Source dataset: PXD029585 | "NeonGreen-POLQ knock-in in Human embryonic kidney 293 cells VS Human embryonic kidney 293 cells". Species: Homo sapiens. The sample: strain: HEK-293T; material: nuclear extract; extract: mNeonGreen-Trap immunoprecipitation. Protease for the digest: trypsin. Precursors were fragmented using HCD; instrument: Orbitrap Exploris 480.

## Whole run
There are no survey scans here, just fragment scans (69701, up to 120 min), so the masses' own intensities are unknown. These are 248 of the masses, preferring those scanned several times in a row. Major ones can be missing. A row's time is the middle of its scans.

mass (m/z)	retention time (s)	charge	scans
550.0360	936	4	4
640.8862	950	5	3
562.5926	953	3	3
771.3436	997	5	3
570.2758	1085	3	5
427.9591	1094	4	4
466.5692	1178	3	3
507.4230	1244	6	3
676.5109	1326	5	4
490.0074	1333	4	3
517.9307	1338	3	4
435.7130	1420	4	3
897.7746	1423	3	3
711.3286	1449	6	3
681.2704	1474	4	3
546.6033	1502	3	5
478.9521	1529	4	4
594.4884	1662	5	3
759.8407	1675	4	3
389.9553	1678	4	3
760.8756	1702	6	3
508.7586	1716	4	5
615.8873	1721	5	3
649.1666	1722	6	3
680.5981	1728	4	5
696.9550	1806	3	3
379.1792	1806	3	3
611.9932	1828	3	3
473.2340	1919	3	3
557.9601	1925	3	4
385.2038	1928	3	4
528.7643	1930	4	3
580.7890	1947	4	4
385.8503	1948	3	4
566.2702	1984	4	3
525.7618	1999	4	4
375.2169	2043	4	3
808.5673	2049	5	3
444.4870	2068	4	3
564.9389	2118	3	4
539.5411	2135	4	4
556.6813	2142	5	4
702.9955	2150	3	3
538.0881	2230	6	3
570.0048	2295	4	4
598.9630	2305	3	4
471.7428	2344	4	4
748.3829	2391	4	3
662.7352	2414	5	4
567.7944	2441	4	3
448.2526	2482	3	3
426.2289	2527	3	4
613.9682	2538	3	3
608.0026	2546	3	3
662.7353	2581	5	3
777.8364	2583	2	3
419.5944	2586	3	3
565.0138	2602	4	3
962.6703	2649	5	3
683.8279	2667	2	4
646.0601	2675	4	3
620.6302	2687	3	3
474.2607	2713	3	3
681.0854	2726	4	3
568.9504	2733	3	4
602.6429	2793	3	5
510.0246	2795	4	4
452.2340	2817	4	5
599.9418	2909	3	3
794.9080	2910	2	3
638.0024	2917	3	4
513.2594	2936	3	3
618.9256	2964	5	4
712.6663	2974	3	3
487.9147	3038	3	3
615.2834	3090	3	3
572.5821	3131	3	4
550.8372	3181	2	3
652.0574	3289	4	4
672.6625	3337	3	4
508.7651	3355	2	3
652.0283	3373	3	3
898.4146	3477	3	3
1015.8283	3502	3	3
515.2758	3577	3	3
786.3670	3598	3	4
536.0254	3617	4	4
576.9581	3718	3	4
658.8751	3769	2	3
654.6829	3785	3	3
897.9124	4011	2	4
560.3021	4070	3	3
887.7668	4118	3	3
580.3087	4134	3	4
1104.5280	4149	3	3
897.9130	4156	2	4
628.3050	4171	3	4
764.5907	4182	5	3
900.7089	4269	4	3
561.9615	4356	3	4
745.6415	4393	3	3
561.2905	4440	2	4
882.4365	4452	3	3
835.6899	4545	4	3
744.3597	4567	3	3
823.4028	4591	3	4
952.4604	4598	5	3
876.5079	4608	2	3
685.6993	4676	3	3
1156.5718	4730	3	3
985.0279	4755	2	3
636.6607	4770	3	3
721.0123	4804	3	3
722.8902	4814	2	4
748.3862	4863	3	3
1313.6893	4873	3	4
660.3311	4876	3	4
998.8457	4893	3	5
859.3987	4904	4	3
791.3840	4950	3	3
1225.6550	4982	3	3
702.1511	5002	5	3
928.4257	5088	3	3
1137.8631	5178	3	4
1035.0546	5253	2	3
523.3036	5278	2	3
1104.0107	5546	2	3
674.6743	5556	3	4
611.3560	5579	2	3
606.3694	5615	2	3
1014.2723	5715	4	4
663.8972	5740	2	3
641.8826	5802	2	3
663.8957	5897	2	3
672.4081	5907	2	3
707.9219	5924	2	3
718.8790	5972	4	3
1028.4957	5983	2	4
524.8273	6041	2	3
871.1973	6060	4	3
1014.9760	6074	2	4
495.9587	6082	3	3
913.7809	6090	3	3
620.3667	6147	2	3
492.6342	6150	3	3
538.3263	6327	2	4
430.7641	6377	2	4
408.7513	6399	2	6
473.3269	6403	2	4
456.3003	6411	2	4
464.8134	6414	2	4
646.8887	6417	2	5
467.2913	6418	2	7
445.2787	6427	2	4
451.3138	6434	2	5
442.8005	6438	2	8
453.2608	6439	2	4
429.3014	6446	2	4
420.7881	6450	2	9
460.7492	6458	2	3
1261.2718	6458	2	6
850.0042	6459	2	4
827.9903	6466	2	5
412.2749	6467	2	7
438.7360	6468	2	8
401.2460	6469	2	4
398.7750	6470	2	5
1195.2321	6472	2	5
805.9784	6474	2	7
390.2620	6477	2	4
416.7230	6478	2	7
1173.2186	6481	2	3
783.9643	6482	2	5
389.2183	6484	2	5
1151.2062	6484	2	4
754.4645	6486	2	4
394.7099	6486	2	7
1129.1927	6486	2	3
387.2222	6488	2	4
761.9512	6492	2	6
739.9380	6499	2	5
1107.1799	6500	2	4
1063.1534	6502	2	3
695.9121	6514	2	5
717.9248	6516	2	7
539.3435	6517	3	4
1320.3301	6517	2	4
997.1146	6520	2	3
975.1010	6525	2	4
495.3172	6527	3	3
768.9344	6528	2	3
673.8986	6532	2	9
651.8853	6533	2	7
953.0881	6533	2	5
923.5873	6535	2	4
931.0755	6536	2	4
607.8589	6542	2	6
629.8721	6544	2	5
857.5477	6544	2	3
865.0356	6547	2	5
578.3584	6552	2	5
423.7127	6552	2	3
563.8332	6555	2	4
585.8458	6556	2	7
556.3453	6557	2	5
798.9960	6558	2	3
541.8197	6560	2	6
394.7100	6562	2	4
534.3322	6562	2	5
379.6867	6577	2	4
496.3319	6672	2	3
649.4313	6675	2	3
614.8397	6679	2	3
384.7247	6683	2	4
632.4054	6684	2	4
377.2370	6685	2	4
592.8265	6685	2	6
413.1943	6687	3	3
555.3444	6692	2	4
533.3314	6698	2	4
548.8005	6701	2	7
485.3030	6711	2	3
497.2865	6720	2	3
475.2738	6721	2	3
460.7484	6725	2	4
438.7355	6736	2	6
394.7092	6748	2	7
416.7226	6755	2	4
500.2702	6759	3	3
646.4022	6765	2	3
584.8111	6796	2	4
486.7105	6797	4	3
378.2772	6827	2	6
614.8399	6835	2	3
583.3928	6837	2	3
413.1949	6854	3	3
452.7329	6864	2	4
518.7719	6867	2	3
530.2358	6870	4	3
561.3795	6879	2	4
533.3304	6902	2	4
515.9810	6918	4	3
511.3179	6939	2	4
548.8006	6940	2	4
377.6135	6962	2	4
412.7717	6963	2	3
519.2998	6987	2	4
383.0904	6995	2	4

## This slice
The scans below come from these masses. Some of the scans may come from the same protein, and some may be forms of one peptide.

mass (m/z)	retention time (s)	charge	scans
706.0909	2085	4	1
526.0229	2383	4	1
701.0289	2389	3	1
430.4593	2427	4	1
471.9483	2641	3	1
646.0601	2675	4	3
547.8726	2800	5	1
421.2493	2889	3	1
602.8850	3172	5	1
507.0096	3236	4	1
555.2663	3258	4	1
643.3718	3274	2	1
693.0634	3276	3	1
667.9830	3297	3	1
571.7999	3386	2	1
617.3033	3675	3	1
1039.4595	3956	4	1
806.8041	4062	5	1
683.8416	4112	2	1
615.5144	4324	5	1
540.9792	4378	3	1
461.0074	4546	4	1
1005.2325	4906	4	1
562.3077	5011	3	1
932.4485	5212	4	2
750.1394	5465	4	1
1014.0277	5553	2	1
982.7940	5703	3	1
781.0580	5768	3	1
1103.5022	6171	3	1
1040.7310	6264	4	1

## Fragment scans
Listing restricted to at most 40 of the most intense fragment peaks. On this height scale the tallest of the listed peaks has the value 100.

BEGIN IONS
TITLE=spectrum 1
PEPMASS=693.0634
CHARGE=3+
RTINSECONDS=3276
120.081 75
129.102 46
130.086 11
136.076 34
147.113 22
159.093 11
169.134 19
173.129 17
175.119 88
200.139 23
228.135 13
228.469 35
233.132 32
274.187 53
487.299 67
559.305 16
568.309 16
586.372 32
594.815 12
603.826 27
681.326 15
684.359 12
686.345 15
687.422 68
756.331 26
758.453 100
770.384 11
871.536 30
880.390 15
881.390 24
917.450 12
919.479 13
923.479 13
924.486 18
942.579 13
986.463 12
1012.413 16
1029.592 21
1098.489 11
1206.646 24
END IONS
Best match: LKEHIIGQESAIATVGAAIR
Confidence in the match: high, 90%
Fragment ions: 175.119 (y1) | 228.135 (int(VGA)) | 487.299 (y5) | 559.305 (b10-H2O++) | 568.309 (b10++) | 586.372 (y6) | 594.815 (b11-H2O++) | 603.826 (b11++) | 687.422 (y7) | 758.453 (y8) | 871.536 (y9) | 942.579 (y10) | 1206.646 (b11)

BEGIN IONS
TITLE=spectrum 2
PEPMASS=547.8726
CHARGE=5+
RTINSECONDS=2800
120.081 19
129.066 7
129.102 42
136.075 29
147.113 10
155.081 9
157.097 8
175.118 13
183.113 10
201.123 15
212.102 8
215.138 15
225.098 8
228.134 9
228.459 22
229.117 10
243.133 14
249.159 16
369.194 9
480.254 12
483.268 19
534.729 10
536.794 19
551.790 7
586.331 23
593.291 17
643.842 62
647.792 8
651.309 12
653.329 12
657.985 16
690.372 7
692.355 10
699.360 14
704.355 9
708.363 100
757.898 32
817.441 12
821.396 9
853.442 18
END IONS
Best match: GVEPNPGIPGADHYQTPALEVSHHGR
Confidence in the match: high, 90%
Fragment ions: 129.102 (a2) | 136.075 (imm(Y)) | 157.097 (b2) | 175.118 (y1) | 369.194 (y3) | 551.790 (y10++) | 593.291 (y5) | 651.309 (b7) | 657.985 (y18+++) | 692.355 (y6) | 821.396 (y7)

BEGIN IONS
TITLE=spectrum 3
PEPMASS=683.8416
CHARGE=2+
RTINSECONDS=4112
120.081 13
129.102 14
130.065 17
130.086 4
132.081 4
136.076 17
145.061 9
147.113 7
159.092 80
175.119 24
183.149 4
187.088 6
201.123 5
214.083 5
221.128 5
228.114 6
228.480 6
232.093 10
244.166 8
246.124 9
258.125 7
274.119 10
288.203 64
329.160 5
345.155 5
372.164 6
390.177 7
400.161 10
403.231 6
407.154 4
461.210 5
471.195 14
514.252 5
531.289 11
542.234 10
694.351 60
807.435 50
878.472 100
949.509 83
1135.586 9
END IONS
Best match: SGSWAAIYQDIR
Confidence in the match: very high, 99%
Fragment ions: 136.076 (imm(Y)) | 145.061 (b2) | 159.092 (imm(W)) | 175.119 (y1) | 214.083 (b3-H2O) | 232.093 (b3) | 246.124 (int(SW-CO)) | 258.125 (int(WA)) | 274.119 (int(SW)) | 288.203 (y2) | 329.160 (int(WAA)) | 345.155 (int(SWA)) | 400.161 (b4-H2O) | 403.231 (y3) | 407.154 (int(YQD)) | 471.195 (b5-H2O) | 531.289 (y4) | 542.234 (b6-H2O) | 694.351 (y5) | 807.435 (y6) | 878.472 (y7) | 949.509 (y8) | 1135.586 (y9)

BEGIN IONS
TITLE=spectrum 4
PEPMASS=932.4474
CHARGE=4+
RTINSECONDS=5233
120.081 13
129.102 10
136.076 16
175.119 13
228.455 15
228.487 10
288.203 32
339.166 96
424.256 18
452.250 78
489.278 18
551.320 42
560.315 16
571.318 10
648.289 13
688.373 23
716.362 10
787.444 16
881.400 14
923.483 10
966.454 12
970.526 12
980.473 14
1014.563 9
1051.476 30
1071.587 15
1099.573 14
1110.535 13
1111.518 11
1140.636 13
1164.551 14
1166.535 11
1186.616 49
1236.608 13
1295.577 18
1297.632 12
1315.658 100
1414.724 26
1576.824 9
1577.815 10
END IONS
Best match: KGTTSYNEVADELVAEFSAADNHILPNESAYDQK
Confidence in the match: low, 60%
Fragment ions: 120.081 (imm(F)) | 129.102 (y1-H2O) | 136.076 (imm(Y)) | 648.289 (b12++) | 881.400 (b8) | 980.473 (b9) | 1051.476 (y9) | 1110.535 (y20++) | 1164.551 (y10) | 1166.535 (b11) | 1295.577 (b12)

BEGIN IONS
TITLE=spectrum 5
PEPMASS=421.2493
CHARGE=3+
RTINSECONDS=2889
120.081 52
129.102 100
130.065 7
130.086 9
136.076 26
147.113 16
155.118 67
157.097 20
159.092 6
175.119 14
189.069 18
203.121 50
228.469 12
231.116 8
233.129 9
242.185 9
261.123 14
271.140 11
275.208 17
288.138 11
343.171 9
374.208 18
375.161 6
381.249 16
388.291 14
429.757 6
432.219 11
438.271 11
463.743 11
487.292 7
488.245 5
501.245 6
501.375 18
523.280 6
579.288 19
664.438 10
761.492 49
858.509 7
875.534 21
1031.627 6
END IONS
Best match: VMGVNPYILKK
Confidence in the match: very high, 99%
Fragment ions: 129.102 (y1-H2O) | 130.086 (y1-NH3) | 136.076 (imm(Y)) | 147.113 (y1) | 157.097 (int(GV)) | 189.069 (int(MG)) | 203.121 (a2) | 231.116 (b2) | 233.129 (int(PY-CO)) | 242.185 (int(LK)) | 261.123 (int(PY)) | 271.140 (int(GVN)) | 275.208 (y2) | 288.138 (b3) | 374.208 (int(PYI)) | 381.249 (y6++) | 388.291 (y3) | 429.757 (y7-NH3++) | 438.271 (y7++) | 487.292 (int(PYIL)) | 501.245 (b5) | 501.375 (y4) | 664.438 (y5) | 761.492 (y6) | 858.509 (y7-NH3) | 875.534 (y7) | 1031.627 (y9)

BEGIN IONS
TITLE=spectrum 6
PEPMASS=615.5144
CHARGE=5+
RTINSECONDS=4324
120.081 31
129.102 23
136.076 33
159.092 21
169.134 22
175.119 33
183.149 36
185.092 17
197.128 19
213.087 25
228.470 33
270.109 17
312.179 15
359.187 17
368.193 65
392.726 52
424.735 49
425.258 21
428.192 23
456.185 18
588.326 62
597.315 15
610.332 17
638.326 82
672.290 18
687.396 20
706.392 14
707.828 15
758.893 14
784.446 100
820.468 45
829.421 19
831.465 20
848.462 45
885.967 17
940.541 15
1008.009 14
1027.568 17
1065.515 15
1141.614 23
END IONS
Best match: GRPPTEPLPDGWIMTFHNSGVPVYLHR
Confidence in the match: very high, 99%
Fragment ions: 120.081 (imm(F)) | 136.076 (imm(Y)) | 159.092 (imm(W)) | 169.134 (int(VP-CO)) | 175.119 (y1) | 185.092 (int(PD-CO)) | 197.128 (int(VP)) | 213.087 (int(PD)) | 270.109 (int(PDG)) | 312.179 (y2) | 359.187 (b7-H2O++) | 368.193 (b7++) | 392.726 (y6++) | 424.735 (b8++) | 425.258 (y3) | 456.185 (int(PDGW)) | 588.326 (y4) | 610.332 (a6) | 638.326 (b6) | 687.396 (y5) | 784.446 (y6) | 820.468 (a8) | 829.421 (y14++) | 848.462 (b8) | 885.967 (y15++) | 940.541 (y8) | 1027.568 (y9) | 1141.614 (y10)

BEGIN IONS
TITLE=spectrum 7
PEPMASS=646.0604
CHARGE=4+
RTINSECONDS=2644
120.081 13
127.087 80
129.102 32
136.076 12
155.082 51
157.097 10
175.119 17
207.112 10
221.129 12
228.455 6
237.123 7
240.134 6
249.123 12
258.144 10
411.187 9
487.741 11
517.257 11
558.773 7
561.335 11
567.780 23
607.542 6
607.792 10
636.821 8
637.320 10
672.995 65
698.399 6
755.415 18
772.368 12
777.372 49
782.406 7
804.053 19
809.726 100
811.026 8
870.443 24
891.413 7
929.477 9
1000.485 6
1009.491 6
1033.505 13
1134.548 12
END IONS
Best match: GPPPTDPYGRPPPYDRGDYGPPGR
Confidence in the match: high, 90%
Fragment ions: 127.087 (a2) | 136.076 (imm(Y)) | 155.082 (b2) | 175.119 (y1) | 411.187 (int(PPTD)) | 487.741 (y9++) | 607.542 (y22++++) | 607.792 (y22++++ isotope) | 672.995 (y18+++) | 772.368 (y14++) | 777.372 (y21+++) | 809.726 (y22+++)

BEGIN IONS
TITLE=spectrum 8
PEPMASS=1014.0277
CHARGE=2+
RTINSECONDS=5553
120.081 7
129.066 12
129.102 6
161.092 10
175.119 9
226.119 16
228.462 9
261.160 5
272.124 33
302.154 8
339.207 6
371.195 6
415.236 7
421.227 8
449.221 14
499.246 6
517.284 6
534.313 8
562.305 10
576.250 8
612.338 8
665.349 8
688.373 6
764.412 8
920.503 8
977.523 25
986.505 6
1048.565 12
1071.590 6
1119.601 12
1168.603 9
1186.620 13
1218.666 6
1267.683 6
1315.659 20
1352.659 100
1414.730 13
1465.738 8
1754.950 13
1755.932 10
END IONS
Best match: IFMGLIPYDQSGFVNGIR
Confidence in the match: high, 90%
Fragment ions: 120.081 (imm(F)) | 175.119 (y1) | 261.160 (b2) | 302.154 (int(MGL)) | 415.236 (int(MGLI)) | 421.227 (a4) | 449.221 (b4) | 534.313 (a5) | 562.305 (b5) | 688.373 (y6-NH3) | 977.523 (y9) | 1352.659 (y12) | 1465.738 (y13)

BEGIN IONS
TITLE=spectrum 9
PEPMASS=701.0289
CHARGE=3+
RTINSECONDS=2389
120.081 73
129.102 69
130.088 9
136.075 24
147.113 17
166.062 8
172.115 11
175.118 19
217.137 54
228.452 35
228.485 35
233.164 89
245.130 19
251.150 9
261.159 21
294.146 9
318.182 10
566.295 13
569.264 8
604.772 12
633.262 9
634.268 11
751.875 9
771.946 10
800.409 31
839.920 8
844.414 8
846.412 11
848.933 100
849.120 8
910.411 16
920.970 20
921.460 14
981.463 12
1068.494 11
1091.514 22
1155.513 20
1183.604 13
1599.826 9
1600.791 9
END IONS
Best match: FIGSPPGYVGHEEGGQLTKK
Confidence in the match: high, 90%
Fragment ions: 120.081 (imm(F)) | 129.102 (y1-H2O) | 130.088 (y1-NH3) | 136.075 (imm(Y)) | 147.113 (y1) | 233.164 (a2) | 261.159 (b2) | 318.182 (b3) | 751.875 (y14++) | 800.409 (y15++) | 839.920 (y16-H2O++) | 848.933 (y16++) | 920.970 (y18++) | 1183.604 (y11) | 1599.826 (y15)

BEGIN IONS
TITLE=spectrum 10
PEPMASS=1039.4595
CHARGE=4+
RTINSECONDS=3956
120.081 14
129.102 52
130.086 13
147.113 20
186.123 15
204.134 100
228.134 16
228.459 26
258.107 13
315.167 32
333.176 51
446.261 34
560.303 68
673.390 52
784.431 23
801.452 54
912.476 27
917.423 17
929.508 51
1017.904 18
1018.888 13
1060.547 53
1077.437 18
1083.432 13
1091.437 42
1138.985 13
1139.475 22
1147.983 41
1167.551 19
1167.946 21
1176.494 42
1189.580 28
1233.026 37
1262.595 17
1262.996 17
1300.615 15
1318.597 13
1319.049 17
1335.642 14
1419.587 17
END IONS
Best match: unknown

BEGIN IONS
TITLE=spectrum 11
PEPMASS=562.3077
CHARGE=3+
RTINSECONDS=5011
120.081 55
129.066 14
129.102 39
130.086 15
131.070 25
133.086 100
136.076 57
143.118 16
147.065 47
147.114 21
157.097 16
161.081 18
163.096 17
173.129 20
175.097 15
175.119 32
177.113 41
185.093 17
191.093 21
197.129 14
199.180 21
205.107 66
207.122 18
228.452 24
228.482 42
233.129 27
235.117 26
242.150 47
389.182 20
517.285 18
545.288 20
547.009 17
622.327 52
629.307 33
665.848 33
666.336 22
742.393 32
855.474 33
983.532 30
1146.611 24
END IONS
Best match: AGLLSPYQILHECLK
Confidence in the match: very high, 99%
Fragment ions: 129.066 (b2) | 129.102 (y1-H2O) | 130.086 (y1-NH3) | 136.076 (imm(Y)) | 147.114 (y1) | 242.150 (b3) | 389.182 (int(PYQ)) | 622.327 (y10++) | 629.307 (y5) | 665.848 (y11++) | 742.393 (y6) | 855.474 (y7) | 983.532 (y8) | 1146.611 (y9)

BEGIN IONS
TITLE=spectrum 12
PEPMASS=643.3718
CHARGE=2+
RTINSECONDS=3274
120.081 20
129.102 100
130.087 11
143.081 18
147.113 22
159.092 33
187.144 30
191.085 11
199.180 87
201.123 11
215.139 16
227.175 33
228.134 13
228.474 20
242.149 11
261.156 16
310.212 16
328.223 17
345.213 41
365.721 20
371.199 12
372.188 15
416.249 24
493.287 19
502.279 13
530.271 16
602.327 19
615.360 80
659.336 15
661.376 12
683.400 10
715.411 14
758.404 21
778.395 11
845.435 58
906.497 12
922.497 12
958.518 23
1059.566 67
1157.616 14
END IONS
Best match: LITLSVQDAPTK
Confidence in the match: very high, 99%
Fragment ions: 129.102 (y1-H2O) | 130.087 (y1-NH3) | 147.113 (y1) | 187.144 (int(IT-CO)) | 199.180 (a2) | 201.123 (int(LS)) | 215.139 (int(IT)) | 227.175 (b2) | 228.134 (int(VQ)) | 310.212 (b3-H2O) | 328.223 (b3) | 345.213 (y3) | 416.249 (y4) | 659.336 (y6) | 758.404 (y7) | 845.435 (y8) | 958.518 (y9) | 1059.566 (y10)

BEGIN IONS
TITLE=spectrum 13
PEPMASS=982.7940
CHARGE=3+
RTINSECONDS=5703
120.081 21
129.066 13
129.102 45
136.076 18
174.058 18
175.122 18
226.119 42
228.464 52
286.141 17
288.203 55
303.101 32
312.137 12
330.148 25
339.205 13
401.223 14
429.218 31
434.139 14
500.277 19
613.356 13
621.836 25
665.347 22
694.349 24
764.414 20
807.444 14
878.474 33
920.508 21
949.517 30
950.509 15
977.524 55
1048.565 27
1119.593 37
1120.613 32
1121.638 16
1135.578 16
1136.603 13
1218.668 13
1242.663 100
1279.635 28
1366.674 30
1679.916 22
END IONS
Against scan 3, this peptide measures about 1579.69 Da heavier. Recurring here: that scan's y1, y2, y5, y6, y7, y8 and y9.
Best match: (+42.01)-MEMEKEFEQIDKSGSWAAIYQDIR
Confidence in the match: very high, 99%
Fragment ions: 120.081 (imm(F)) | 136.076 (imm(Y)) | 174.058 (b1) | 175.122 (y1) | 288.203 (y2) | 303.101 (b2) | 434.139 (b3) | 694.349 (y5) | 807.444 (y6) | 878.474 (y7) | 949.517 (y8) | 1135.578 (y9) | 1279.635 (y11) | 1366.674 (y12)

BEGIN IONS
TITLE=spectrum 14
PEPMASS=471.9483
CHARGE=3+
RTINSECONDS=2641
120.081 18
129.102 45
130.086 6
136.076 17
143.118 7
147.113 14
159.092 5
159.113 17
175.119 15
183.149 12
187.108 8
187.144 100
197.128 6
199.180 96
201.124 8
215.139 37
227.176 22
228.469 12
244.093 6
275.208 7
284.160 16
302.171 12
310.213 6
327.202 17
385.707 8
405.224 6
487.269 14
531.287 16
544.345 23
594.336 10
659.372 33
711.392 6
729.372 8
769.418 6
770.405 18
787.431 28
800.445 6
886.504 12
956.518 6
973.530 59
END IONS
Compared with scan 12, this peptide measures about 128.09 Da heavier. Shared peaks include scan 12's b2 and y1. Moved by the same mass: scan 12's y4 to 544.345 (y5 here), y6 to 787.431 (y7 here), y7 to 886.504 (y8 here), y8 to 973.530 (y9 here).
Best match: LITLSVQDAPTKK
Confidence in the match: very high, 99%
Fragment ions: 129.102 (y1-H2O) | 130.086 (y1-NH3) | 147.113 (y1) | 159.113 (int(SV-CO)) | 187.108 (int(SV)) | 187.144 (int(IT-CO)) | 197.128 (int(IT-H2O)) | 199.180 (a2) | 201.124 (int(LS)) | 215.139 (int(IT)) | 227.176 (b2) | 244.093 (int(QD)) | 275.208 (y2) | 284.160 (int(TLS-H2O)) | 302.171 (int(TLS)) | 310.213 (b3-H2O) | 327.202 (int(PTK)) | 385.707 (y7-NH3++) | 487.269 (y9++) | 544.345 (y5) | 594.336 (y11++) | 659.372 (y6) | 769.418 (y7-H2O) | 770.405 (y7-NH3) | 787.431 (y7) | 886.504 (y8) | 973.530 (y9)

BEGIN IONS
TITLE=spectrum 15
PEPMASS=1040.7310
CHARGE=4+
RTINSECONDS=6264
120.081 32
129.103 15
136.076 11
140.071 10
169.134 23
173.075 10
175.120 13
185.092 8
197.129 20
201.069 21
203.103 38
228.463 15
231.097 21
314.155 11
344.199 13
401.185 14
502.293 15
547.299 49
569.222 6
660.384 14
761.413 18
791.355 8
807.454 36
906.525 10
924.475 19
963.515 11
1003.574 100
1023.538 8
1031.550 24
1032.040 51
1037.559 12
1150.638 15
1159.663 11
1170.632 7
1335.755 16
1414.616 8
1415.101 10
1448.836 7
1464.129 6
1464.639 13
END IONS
Best match: TEPCLSPEDEEHVFDAFDASFKDDFEGVPVFIPFQR
Confidence in the match: low, 60%
Fragment ions: 120.081 (imm(F)) | 169.134 (int(VP-CO)) | 173.075 (int(PC-CO)) | 175.120 (y1) | 185.092 (int(SP)) | 197.129 (int(VP)) | 201.069 (int(PC)) | 203.103 (a2) | 231.097 (b2) | 314.155 (int(PCL)) | 344.199 (int(PVF)) | 401.185 (int(PCLS)) | 502.293 (y8++) | 547.299 (y4) | 660.384 (y5) | 807.454 (y6) | 906.525 (y7) | 1003.574 (y8) | 1159.663 (y10)

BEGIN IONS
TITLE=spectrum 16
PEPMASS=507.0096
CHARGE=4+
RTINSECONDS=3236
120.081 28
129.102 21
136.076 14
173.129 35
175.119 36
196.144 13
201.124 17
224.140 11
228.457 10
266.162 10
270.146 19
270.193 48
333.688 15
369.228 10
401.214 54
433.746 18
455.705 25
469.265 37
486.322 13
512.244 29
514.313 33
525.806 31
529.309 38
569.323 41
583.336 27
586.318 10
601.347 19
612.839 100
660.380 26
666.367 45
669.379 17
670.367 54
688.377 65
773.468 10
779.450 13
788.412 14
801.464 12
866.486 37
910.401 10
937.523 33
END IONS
Best match: HASREEAELVQQMAANIK
Confidence in the match: low, 50%
Fragment ions: 129.102 (y1-H2O) | 455.705 (b8++) | 512.244 (b9++) | 910.401 (b8)
Likely also present: RLPFSSLSSLASLHKPER, charge 4, m/z 507.04; its peaks: 175.119 (y1) | 270.193 (b2) | 401.214 (y3) | 514.313 (b4) | 529.309 (y4) | 601.347 (b5) | 666.367 (y5) | 688.377 (b6) | 779.450 (y6) | 801.464 (b7) | 866.486 (y7) | 937.523 (y8)

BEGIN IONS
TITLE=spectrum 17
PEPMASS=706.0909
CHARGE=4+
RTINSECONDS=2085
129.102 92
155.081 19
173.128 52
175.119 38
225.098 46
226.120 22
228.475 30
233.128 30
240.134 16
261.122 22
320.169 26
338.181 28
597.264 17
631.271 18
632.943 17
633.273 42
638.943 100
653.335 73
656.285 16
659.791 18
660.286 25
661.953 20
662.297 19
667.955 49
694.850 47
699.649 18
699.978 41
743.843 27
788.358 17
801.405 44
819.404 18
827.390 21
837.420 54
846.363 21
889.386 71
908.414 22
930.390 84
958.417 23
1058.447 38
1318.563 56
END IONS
Best match: VRGGAPDPSPGATATPGAPAQPSS(+79.97)PDARR
Confidence in the match: low, 40%
Lower-ranked matches: VRGGAPDPSPGATATPGAPAQPS(+79.97)SPDARR (very low, 15%)
Fragment ions (best match): 175.119 (y1) | 653.335 (b7) | 694.850 (y14-H3PO4++) | 743.843 (y14++) | 819.404 (b9-H2O) | 837.420 (b9)

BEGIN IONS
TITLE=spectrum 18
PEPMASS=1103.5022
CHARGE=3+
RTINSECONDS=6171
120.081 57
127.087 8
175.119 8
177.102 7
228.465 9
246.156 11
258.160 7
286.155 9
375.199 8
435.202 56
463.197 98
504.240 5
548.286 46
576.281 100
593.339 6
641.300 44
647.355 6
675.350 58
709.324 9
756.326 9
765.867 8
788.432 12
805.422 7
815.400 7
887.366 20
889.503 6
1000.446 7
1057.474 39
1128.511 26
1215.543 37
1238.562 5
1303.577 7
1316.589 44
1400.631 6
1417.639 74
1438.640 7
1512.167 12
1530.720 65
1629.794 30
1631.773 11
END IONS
Best match: VWFGDVEAETMYRCGES(-18.01)M(+15.99)LCVVPDISAFR
Confidence in the match: very low, 10%
Lower-ranked matches: VWFGDVEAET(-18.01)MYRCGESM(+15.99)LCVVPDISAFR (very low, 10%); VWFGDVEAETMYRCGE(-18.01)SM(+15.99)LCVVPDISAFR (very low, 5%); VWFGDVEAE(-18.01)TMYRCGESM(+15.99)LCVVPDISAFR (very low, 5%)
Fragment ions (best match): 120.081 (imm(F)) | 175.119 (y1) | 258.160 (a2) | 286.155 (b2) | 593.339 (y5) | 805.422 (y7) | 1238.562 (y22++) | 1438.640 (y26++) | 1512.167 (y27++)

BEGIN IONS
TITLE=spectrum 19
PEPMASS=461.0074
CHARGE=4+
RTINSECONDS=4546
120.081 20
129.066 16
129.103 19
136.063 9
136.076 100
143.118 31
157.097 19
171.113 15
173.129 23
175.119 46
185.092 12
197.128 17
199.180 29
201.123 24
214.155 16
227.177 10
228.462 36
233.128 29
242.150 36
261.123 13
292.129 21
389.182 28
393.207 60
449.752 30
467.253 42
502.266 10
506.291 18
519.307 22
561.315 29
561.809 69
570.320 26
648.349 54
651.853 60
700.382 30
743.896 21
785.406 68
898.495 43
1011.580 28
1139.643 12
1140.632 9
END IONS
Relative to scan 11, this peptide measures about 156.10 Da heavier. The peaks in common include scan 11's b2 and b3. Moved by the same mass, divided by the ion's charge: that scan's y5 to 785.406 (y6 here), y6 to 898.495 (y7 here), y7 to 1011.580 (y8 here), y8 to 1139.643 (y9 here), y10++ to 700.382 (y11++ here).
Best match: AGLLSPYQILHECLKR
Confidence in the match: very high, 99%
Fragment ions: 129.066 (b2) | 136.076 (imm(Y)) | 143.118 (int(GL-CO)) | 157.097 (int(SP-CO)) | 171.113 (int(GL)) | 173.129 (int(LS-CO)) | 175.119 (y1) | 185.092 (int(SP)) | 199.180 (int(LL-CO)) | 201.123 (int(LS)) | 214.155 (a3) | 227.177 (int(LL)) | 233.128 (int(PY-CO)) | 242.150 (b3) | 261.123 (int(PY)) | 292.129 (int(YQ)) | 389.182 (int(PYQ)) | 393.207 (y6++) | 449.752 (y7++) | 467.253 (y11+++) | 502.266 (int(PYQI)) | 506.291 (y8++) | 519.307 (y4) | 561.315 (y9-H2O++) | 561.809 (y9-NH3++) | 570.320 (y9++) | 648.349 (y5) | 651.853 (y10++) | 700.382 (y11++) | 743.896 (y12++) | 785.406 (y6) | 898.495 (y7) | 1011.580 (y8) | 1139.643 (y9)

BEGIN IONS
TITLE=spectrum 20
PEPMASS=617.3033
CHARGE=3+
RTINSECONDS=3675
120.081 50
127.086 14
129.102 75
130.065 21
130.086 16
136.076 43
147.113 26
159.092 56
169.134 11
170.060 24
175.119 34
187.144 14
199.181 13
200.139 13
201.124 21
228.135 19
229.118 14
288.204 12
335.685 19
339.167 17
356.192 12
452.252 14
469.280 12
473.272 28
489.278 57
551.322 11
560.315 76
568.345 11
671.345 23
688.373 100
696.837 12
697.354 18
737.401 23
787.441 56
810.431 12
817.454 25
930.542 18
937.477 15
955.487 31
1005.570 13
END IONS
Best match: WGTLTDCVVMRDPQTK
Confidence in the match: low, 60%
Fragment ions: 129.102 (y1-H2O) | 130.086 (y1-NH3) | 147.113 (y1) | 159.092 (imm(W)) | 228.135 (y4-H2O++) | 473.272 (y4) | 696.837 (y12++)

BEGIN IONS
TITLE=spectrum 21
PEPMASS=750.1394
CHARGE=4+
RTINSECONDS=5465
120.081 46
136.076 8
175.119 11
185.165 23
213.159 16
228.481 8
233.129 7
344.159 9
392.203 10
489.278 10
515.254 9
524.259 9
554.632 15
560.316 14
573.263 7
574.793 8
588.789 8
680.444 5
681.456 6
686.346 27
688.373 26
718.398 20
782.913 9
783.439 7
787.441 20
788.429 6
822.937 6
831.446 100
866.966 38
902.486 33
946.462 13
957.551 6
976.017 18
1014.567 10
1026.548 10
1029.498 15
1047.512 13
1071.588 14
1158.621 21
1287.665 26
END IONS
Best match: ATRDELPYTFAAPESYEELRSLLLGR
Confidence in the match: high, 90%
Fragment ions: 120.081 (imm(F)) | 136.076 (imm(Y)) | 175.119 (y1) | 392.203 (b7++) | 515.254 (b9-H2O++) | 524.259 (b9++) | 554.632 (y14+++) | 573.263 (b5) | 588.789 (b10-H2O++) | 686.346 (b6) | 718.398 (y12++) | 782.913 (y13++) | 822.937 (y14-NH3++) | 831.446 (y14++) | 866.966 (y15++) | 902.486 (y16++) | 946.462 (b8) | 976.017 (y17++) | 1026.548 (y18++) | 1029.498 (b9-H2O) | 1047.512 (b9)

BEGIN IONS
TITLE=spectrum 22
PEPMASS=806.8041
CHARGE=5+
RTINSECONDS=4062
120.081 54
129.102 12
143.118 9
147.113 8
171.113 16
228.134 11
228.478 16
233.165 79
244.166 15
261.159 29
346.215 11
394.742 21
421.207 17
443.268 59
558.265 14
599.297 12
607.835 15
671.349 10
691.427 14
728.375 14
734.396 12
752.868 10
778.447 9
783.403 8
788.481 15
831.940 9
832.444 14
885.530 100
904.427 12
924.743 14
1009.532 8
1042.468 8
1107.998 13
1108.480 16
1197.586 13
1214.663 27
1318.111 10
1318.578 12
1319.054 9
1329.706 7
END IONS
Best match: FIMGDSSVQDQWKELSHEDLEPPPEHIPPPPRPPK
Confidence in the match: low, 60%
Fragment ions: 120.081 (imm(F)) | 129.102 (y1-H2O) | 147.113 (y1) | 171.113 (y3++) | 228.134 (int(VQ)) | 233.165 (a2) | 244.166 (y2) | 261.159 (b2) | 346.215 (y6++) | 394.742 (y7++) | 421.207 (int(EPPP)) | 443.268 (y8++) | 558.265 (int(DQWK)) | 671.349 (int(PPPEHI)) | 691.427 (y6) | 778.447 (y14++) | 788.481 (y7) | 885.530 (y8) | 1107.998 (b19-H2O++) | 1108.480 (b19-NH3++)

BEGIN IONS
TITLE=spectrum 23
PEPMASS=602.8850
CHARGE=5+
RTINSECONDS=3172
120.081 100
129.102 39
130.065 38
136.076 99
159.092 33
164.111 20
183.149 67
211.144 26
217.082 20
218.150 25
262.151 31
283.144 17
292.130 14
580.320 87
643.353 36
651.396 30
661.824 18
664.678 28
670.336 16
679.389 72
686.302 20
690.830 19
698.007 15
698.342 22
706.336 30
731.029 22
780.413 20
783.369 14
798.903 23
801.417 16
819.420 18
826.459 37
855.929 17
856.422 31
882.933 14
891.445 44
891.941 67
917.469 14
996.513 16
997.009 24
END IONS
Best match: QTSEEKPKDSEELEYFNHISIEDSR
Confidence in the match: low, 60%
Fragment ions: 120.081 (imm(F)) | 136.076 (imm(Y)) | 262.151 (y2) | 686.302 (b6-NH3) | 690.830 (y11++) | 706.336 (y6) | 801.417 (y7-H2O) | 819.420 (y7)

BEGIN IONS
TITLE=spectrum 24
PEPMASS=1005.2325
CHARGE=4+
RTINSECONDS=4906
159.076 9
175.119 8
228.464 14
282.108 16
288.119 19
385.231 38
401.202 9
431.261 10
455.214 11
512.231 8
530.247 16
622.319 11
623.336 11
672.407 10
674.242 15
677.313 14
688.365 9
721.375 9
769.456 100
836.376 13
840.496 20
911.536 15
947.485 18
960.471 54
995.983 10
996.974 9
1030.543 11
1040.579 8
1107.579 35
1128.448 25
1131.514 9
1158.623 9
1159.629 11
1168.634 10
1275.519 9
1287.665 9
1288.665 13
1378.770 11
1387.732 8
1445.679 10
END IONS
Best match: SAELEFPLDEPDSMGADPGPPDEKDPLGAEAAPGALGQVK
Confidence in the match: high, 90%
Fragment ions: 159.076 (b2) | 288.119 (b3) | 385.231 (y8++) | 401.202 (b4) | 431.261 (y4) | 455.214 (int(PLDE)) | 512.231 (b5-H2O) | 530.247 (b5) | 672.407 (y7) | 677.313 (b6) | 769.456 (y8) | 840.496 (y9) | 911.536 (y10) | 1030.543 (y21++) | 1040.579 (y11) | 1107.579 (y23++) | 1131.514 (b10) | 1168.634 (y13) | 1378.770 (y15)

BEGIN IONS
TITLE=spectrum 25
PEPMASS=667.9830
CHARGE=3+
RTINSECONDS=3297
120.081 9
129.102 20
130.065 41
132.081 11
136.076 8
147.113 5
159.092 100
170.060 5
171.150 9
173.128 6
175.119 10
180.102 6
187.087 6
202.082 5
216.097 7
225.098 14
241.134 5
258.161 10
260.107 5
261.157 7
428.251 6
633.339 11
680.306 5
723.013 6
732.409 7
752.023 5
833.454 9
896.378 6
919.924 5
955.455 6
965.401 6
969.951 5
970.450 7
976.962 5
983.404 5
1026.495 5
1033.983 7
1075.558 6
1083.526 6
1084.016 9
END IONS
Best match: GIHENETDSWTVMQINK
Confidence in the match: very high, 99%
Fragment ions: 129.102 (y1-H2O) | 147.113 (y1) | 159.092 (imm(W)) | 261.157 (y2) | 633.339 (y5) | 680.306 (b6) | 732.409 (y6) | 833.454 (y7) | 896.378 (b8) | 965.401 (b9-H2O) | 983.404 (b9)

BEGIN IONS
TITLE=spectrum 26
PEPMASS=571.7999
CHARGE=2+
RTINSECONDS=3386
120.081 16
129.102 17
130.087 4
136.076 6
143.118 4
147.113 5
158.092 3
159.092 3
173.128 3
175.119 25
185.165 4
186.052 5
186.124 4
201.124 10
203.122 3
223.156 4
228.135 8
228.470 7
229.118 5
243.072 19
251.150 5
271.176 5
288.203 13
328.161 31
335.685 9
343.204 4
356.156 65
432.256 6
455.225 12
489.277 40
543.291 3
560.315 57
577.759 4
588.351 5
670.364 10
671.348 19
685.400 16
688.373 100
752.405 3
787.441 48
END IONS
Best match: KERDAAPAER
Confidence in the match: high, 90%
Fragment ions: 158.092 (y1-NH3) | 175.119 (y1) | 455.225 (y4-NH3) | 543.291 (y5) | 671.348 (b6)

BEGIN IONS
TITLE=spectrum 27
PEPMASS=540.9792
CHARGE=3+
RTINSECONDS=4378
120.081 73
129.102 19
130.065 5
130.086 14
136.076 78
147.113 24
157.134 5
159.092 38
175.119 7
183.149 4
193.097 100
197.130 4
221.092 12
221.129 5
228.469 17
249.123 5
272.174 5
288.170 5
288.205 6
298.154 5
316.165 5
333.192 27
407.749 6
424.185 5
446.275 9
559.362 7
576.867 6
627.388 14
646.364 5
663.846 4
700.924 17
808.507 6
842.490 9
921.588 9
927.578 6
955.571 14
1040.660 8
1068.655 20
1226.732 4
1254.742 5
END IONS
Best match: GYFTLRQPVILWK
Confidence in the match: very high, 99%
Fragment ions: 120.081 (imm(F)) | 129.102 (y1-H2O) | 130.086 (y1-NH3) | 136.076 (imm(Y)) | 147.113 (y1) | 159.092 (imm(W)) | 193.097 (a2) | 197.130 (int(PV)) | 221.092 (b2) | 221.129 (int(FT-CO)) | 249.123 (int(FT)) | 316.165 (y2-NH3) | 333.192 (y2) | 446.275 (y3) | 559.362 (y4) | 576.867 (y9++) | 627.388 (y10++) | 700.924 (y11++)

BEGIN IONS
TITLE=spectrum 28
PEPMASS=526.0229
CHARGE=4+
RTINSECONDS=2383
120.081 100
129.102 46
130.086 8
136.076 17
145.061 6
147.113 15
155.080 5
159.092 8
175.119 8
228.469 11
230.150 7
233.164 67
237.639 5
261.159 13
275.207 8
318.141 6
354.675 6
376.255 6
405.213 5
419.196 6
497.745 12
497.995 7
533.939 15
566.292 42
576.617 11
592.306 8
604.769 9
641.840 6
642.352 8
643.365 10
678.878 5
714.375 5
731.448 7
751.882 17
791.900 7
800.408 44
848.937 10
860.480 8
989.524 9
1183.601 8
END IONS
The same neutral mass as scan 9, in a different charge state and at about the same time. Recurring here: that scan's b2, y1, y11, y14++, y15++ and y16++.
Best match: FIGSPPGYVGHEEGGQLTKK
Confidence in the match: very high, 99%
Fragment ions: 120.081 (imm(F)) | 129.102 (y1-H2O) | 130.086 (y1-NH3) | 136.076 (imm(Y)) | 145.061 (int(GS)) | 147.113 (y1) | 155.080 (int(PG)) | 230.150 (int(TK)) | 233.164 (a2) | 261.159 (b2) | 275.207 (y2) | 318.141 (int(PGY)) | 376.255 (y3) | 405.213 (b4) | 533.939 (y15+++) | 566.292 (y16+++) | 592.306 (y11++) | 641.840 (y12++) | 751.882 (y14++) | 791.900 (y15-NH3++) | 800.408 (y15++) | 848.937 (y16++) | 860.480 (y8) | 989.524 (y9) | 1183.601 (y11)

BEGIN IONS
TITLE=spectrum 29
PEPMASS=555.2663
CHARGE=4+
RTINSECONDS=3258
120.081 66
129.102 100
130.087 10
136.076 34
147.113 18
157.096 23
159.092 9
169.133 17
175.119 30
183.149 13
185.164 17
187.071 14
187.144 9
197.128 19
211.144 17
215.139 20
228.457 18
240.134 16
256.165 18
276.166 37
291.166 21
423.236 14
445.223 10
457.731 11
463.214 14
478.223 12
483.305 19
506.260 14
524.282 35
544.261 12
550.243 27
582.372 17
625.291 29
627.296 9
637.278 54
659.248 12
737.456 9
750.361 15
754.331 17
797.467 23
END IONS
Best match: KQIQESEHM(+15.99)KVENSENGSK
Confidence in the match: low, 60%
Fragment ions: 120.081 (b2-H2O++) | 129.102 (y1-H2O) | 130.087 (y1-NH3) | 147.113 (y1) | 240.134 (b2-NH3) | 291.166 (y3)

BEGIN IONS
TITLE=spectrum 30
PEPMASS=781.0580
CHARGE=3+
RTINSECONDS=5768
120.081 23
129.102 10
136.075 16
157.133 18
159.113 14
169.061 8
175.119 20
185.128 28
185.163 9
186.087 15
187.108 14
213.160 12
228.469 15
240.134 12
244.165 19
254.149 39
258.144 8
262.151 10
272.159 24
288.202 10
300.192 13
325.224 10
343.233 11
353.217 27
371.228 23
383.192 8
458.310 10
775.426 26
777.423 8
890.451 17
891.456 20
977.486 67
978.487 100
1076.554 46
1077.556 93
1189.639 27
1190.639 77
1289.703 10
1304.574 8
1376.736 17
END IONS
Best match: ANELLFLHVYEFDEVMFPK
Confidence in the match: low, 60%
Fragment ions: 120.081 (imm(F)) | 129.102 (y1-H2O) | 136.075 (imm(Y)) | 169.061 (b2-NH3) | 186.087 (b2) | 244.165 (y2) | 1304.574 (y10)
Likely also present: LASVLVSDWMAVIR, charge 2, m/z 780.44; its peaks: 175.119 (y1) | 185.128 (b2) | 272.159 (b3) | 288.202 (y2) | 371.228 (b4) | 458.310 (y4) | 775.426 (y6) | 890.451 (y7) | 977.486 (y8) | 1076.554 (y9) | 1189.639 (y10)

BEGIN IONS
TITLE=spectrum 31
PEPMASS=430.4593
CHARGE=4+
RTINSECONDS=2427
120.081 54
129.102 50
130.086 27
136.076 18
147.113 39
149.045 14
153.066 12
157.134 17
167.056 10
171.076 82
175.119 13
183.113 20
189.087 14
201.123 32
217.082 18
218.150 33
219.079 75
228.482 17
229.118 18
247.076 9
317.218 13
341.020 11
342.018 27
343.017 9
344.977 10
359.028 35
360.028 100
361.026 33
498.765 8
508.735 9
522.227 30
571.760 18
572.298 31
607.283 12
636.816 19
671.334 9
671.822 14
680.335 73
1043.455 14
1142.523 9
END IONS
Best match: LDMSEFQERHEVAK
Confidence in the match: very high, 99%
Fragment ions: 120.081 (imm(F)) | 129.102 (y1-H2O) | 130.086 (y1-NH3) | 147.113 (y1) | 201.123 (a2) | 218.150 (y2) | 229.118 (b2) | 317.218 (y3) | 498.765 (y8++) | 572.298 (y9++) | 636.816 (y10++) | 671.334 (y11-H2O++) | 671.822 (y11-NH3++) | 680.335 (y11++)

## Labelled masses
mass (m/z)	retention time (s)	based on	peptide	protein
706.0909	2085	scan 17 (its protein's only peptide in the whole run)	VRGGAPDPSPGATATPGAPAQPSS(+79.97)PDARR (only a guess)	ZBTB7A, if the peptide is right (rests on one peptide)
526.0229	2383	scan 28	FIGSPPGYVGHEEGGQLTKK	CLPB
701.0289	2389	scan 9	FIGSPPGYVGHEEGGQLTKK	CLPB
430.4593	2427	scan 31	LDMSEFQERHEVAK	CLPB
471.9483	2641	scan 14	LITLSVQDAPTKK	DGCR8
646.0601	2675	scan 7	GPPPTDPYGRPPPYDRGDYGPPGR	CPSF6
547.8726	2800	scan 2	GVEPNPGIPGADHYQTPALEVSHHGR	KDM6B
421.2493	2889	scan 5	VMGVNPYILKK	UQCC1
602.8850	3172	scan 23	QTSEEKPKDSEELEYFNHISIEDSR (uncertain)	DGCR8, if the peptide is right
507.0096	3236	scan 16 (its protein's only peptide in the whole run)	HASREEAELVQQMAANIK (only a guess)	TMEM120B, if the peptide is right (rests on one peptide)
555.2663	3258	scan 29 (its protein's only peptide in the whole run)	KQIQESEHM(+15.99)KVENSENGSK (uncertain)	MYLK, if the peptide is right (rests on one peptide)
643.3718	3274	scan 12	LITLSVQDAPTK	DGCR8
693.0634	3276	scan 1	LKEHIIGQESAIATVGAAIR	CLPB
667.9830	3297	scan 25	GIHENETDSWTVMQINK	NEPRO
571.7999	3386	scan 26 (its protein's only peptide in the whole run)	KERDAAPAER	INAFM2 (rests on one peptide)
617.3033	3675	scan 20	WGTLTDCVVMRDPQTK (uncertain)	HNRNPA3, if the peptide is right
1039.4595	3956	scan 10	no label	-
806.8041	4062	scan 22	FIMGDSSVQDQWKELSHEDLEPPPEHIPPPPRPPK (uncertain)	PTPN1, if the peptide is right
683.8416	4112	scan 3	SGSWAAIYQDIR	PTPN1
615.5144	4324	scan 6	GRPPTEPLPDGWIMTFHNSGVPVYLHR	DGCR8
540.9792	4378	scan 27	GYFTLRQPVILWK	GTF3C4
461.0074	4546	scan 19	AGLLSPYQILHECLKR	DGCR8
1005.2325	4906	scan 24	SAELEFPLDEPDSMGADPGPPDEKDPLGAEAAPGALGQVK	DGCR8
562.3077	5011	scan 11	AGLLSPYQILHECLK	DGCR8
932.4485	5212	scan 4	KGTTSYNEVADELVAEFSAADNHILPNESAYDQK (uncertain)	TFDP1, if the peptide is right
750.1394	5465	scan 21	ATRDELPYTFAAPESYEELRSLLLGR	NOP14
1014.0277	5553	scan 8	IFMGLIPYDQSGFVNGIR	MED25
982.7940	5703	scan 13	(+42.01)-MEMEKEFEQIDKSGSWAAIYQDIR	PTPN1
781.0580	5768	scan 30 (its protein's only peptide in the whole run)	ANELLFLHVYEFDEVMFPK (uncertain)	ZDHHC4, if the peptide is right (rests on one peptide)
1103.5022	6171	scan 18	VWFGDVEAETMYRCGES(-18.01)M(+15.99)LCVVPDISAFR (only a guess)	RBPJ, if the peptide is right
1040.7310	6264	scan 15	TEPCLSPEDEEHVFDAFDASFKDDFEGVPVFIPFQR (uncertain)	ZFP41, if the peptide is right

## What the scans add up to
- Scans 1, 9, 28 and 31: 3 peptides of Mitochondrial disaggregase (CLPB, Q9H078). These scans cover residues 343-362 and 409-442 of its 707 residues.
- Scans 3 and 13: 2 peptides of Tyrosine-protein phosphatase non-receptor type 1 (PTPN1, P18031). These scans cover residues 1-24 of its 435 residues. Scan 22 may belong here too.
- Scans 6, 11, 12, 14, 19 and 24: 6 peptides of Microprocessor complex subunit DGCR8 (DGCR8, Q8WYQ5). These scans cover residues 296-322, 385-424, 489-501 and 615-630 of its 773 residues. Scan 23 may belong here too.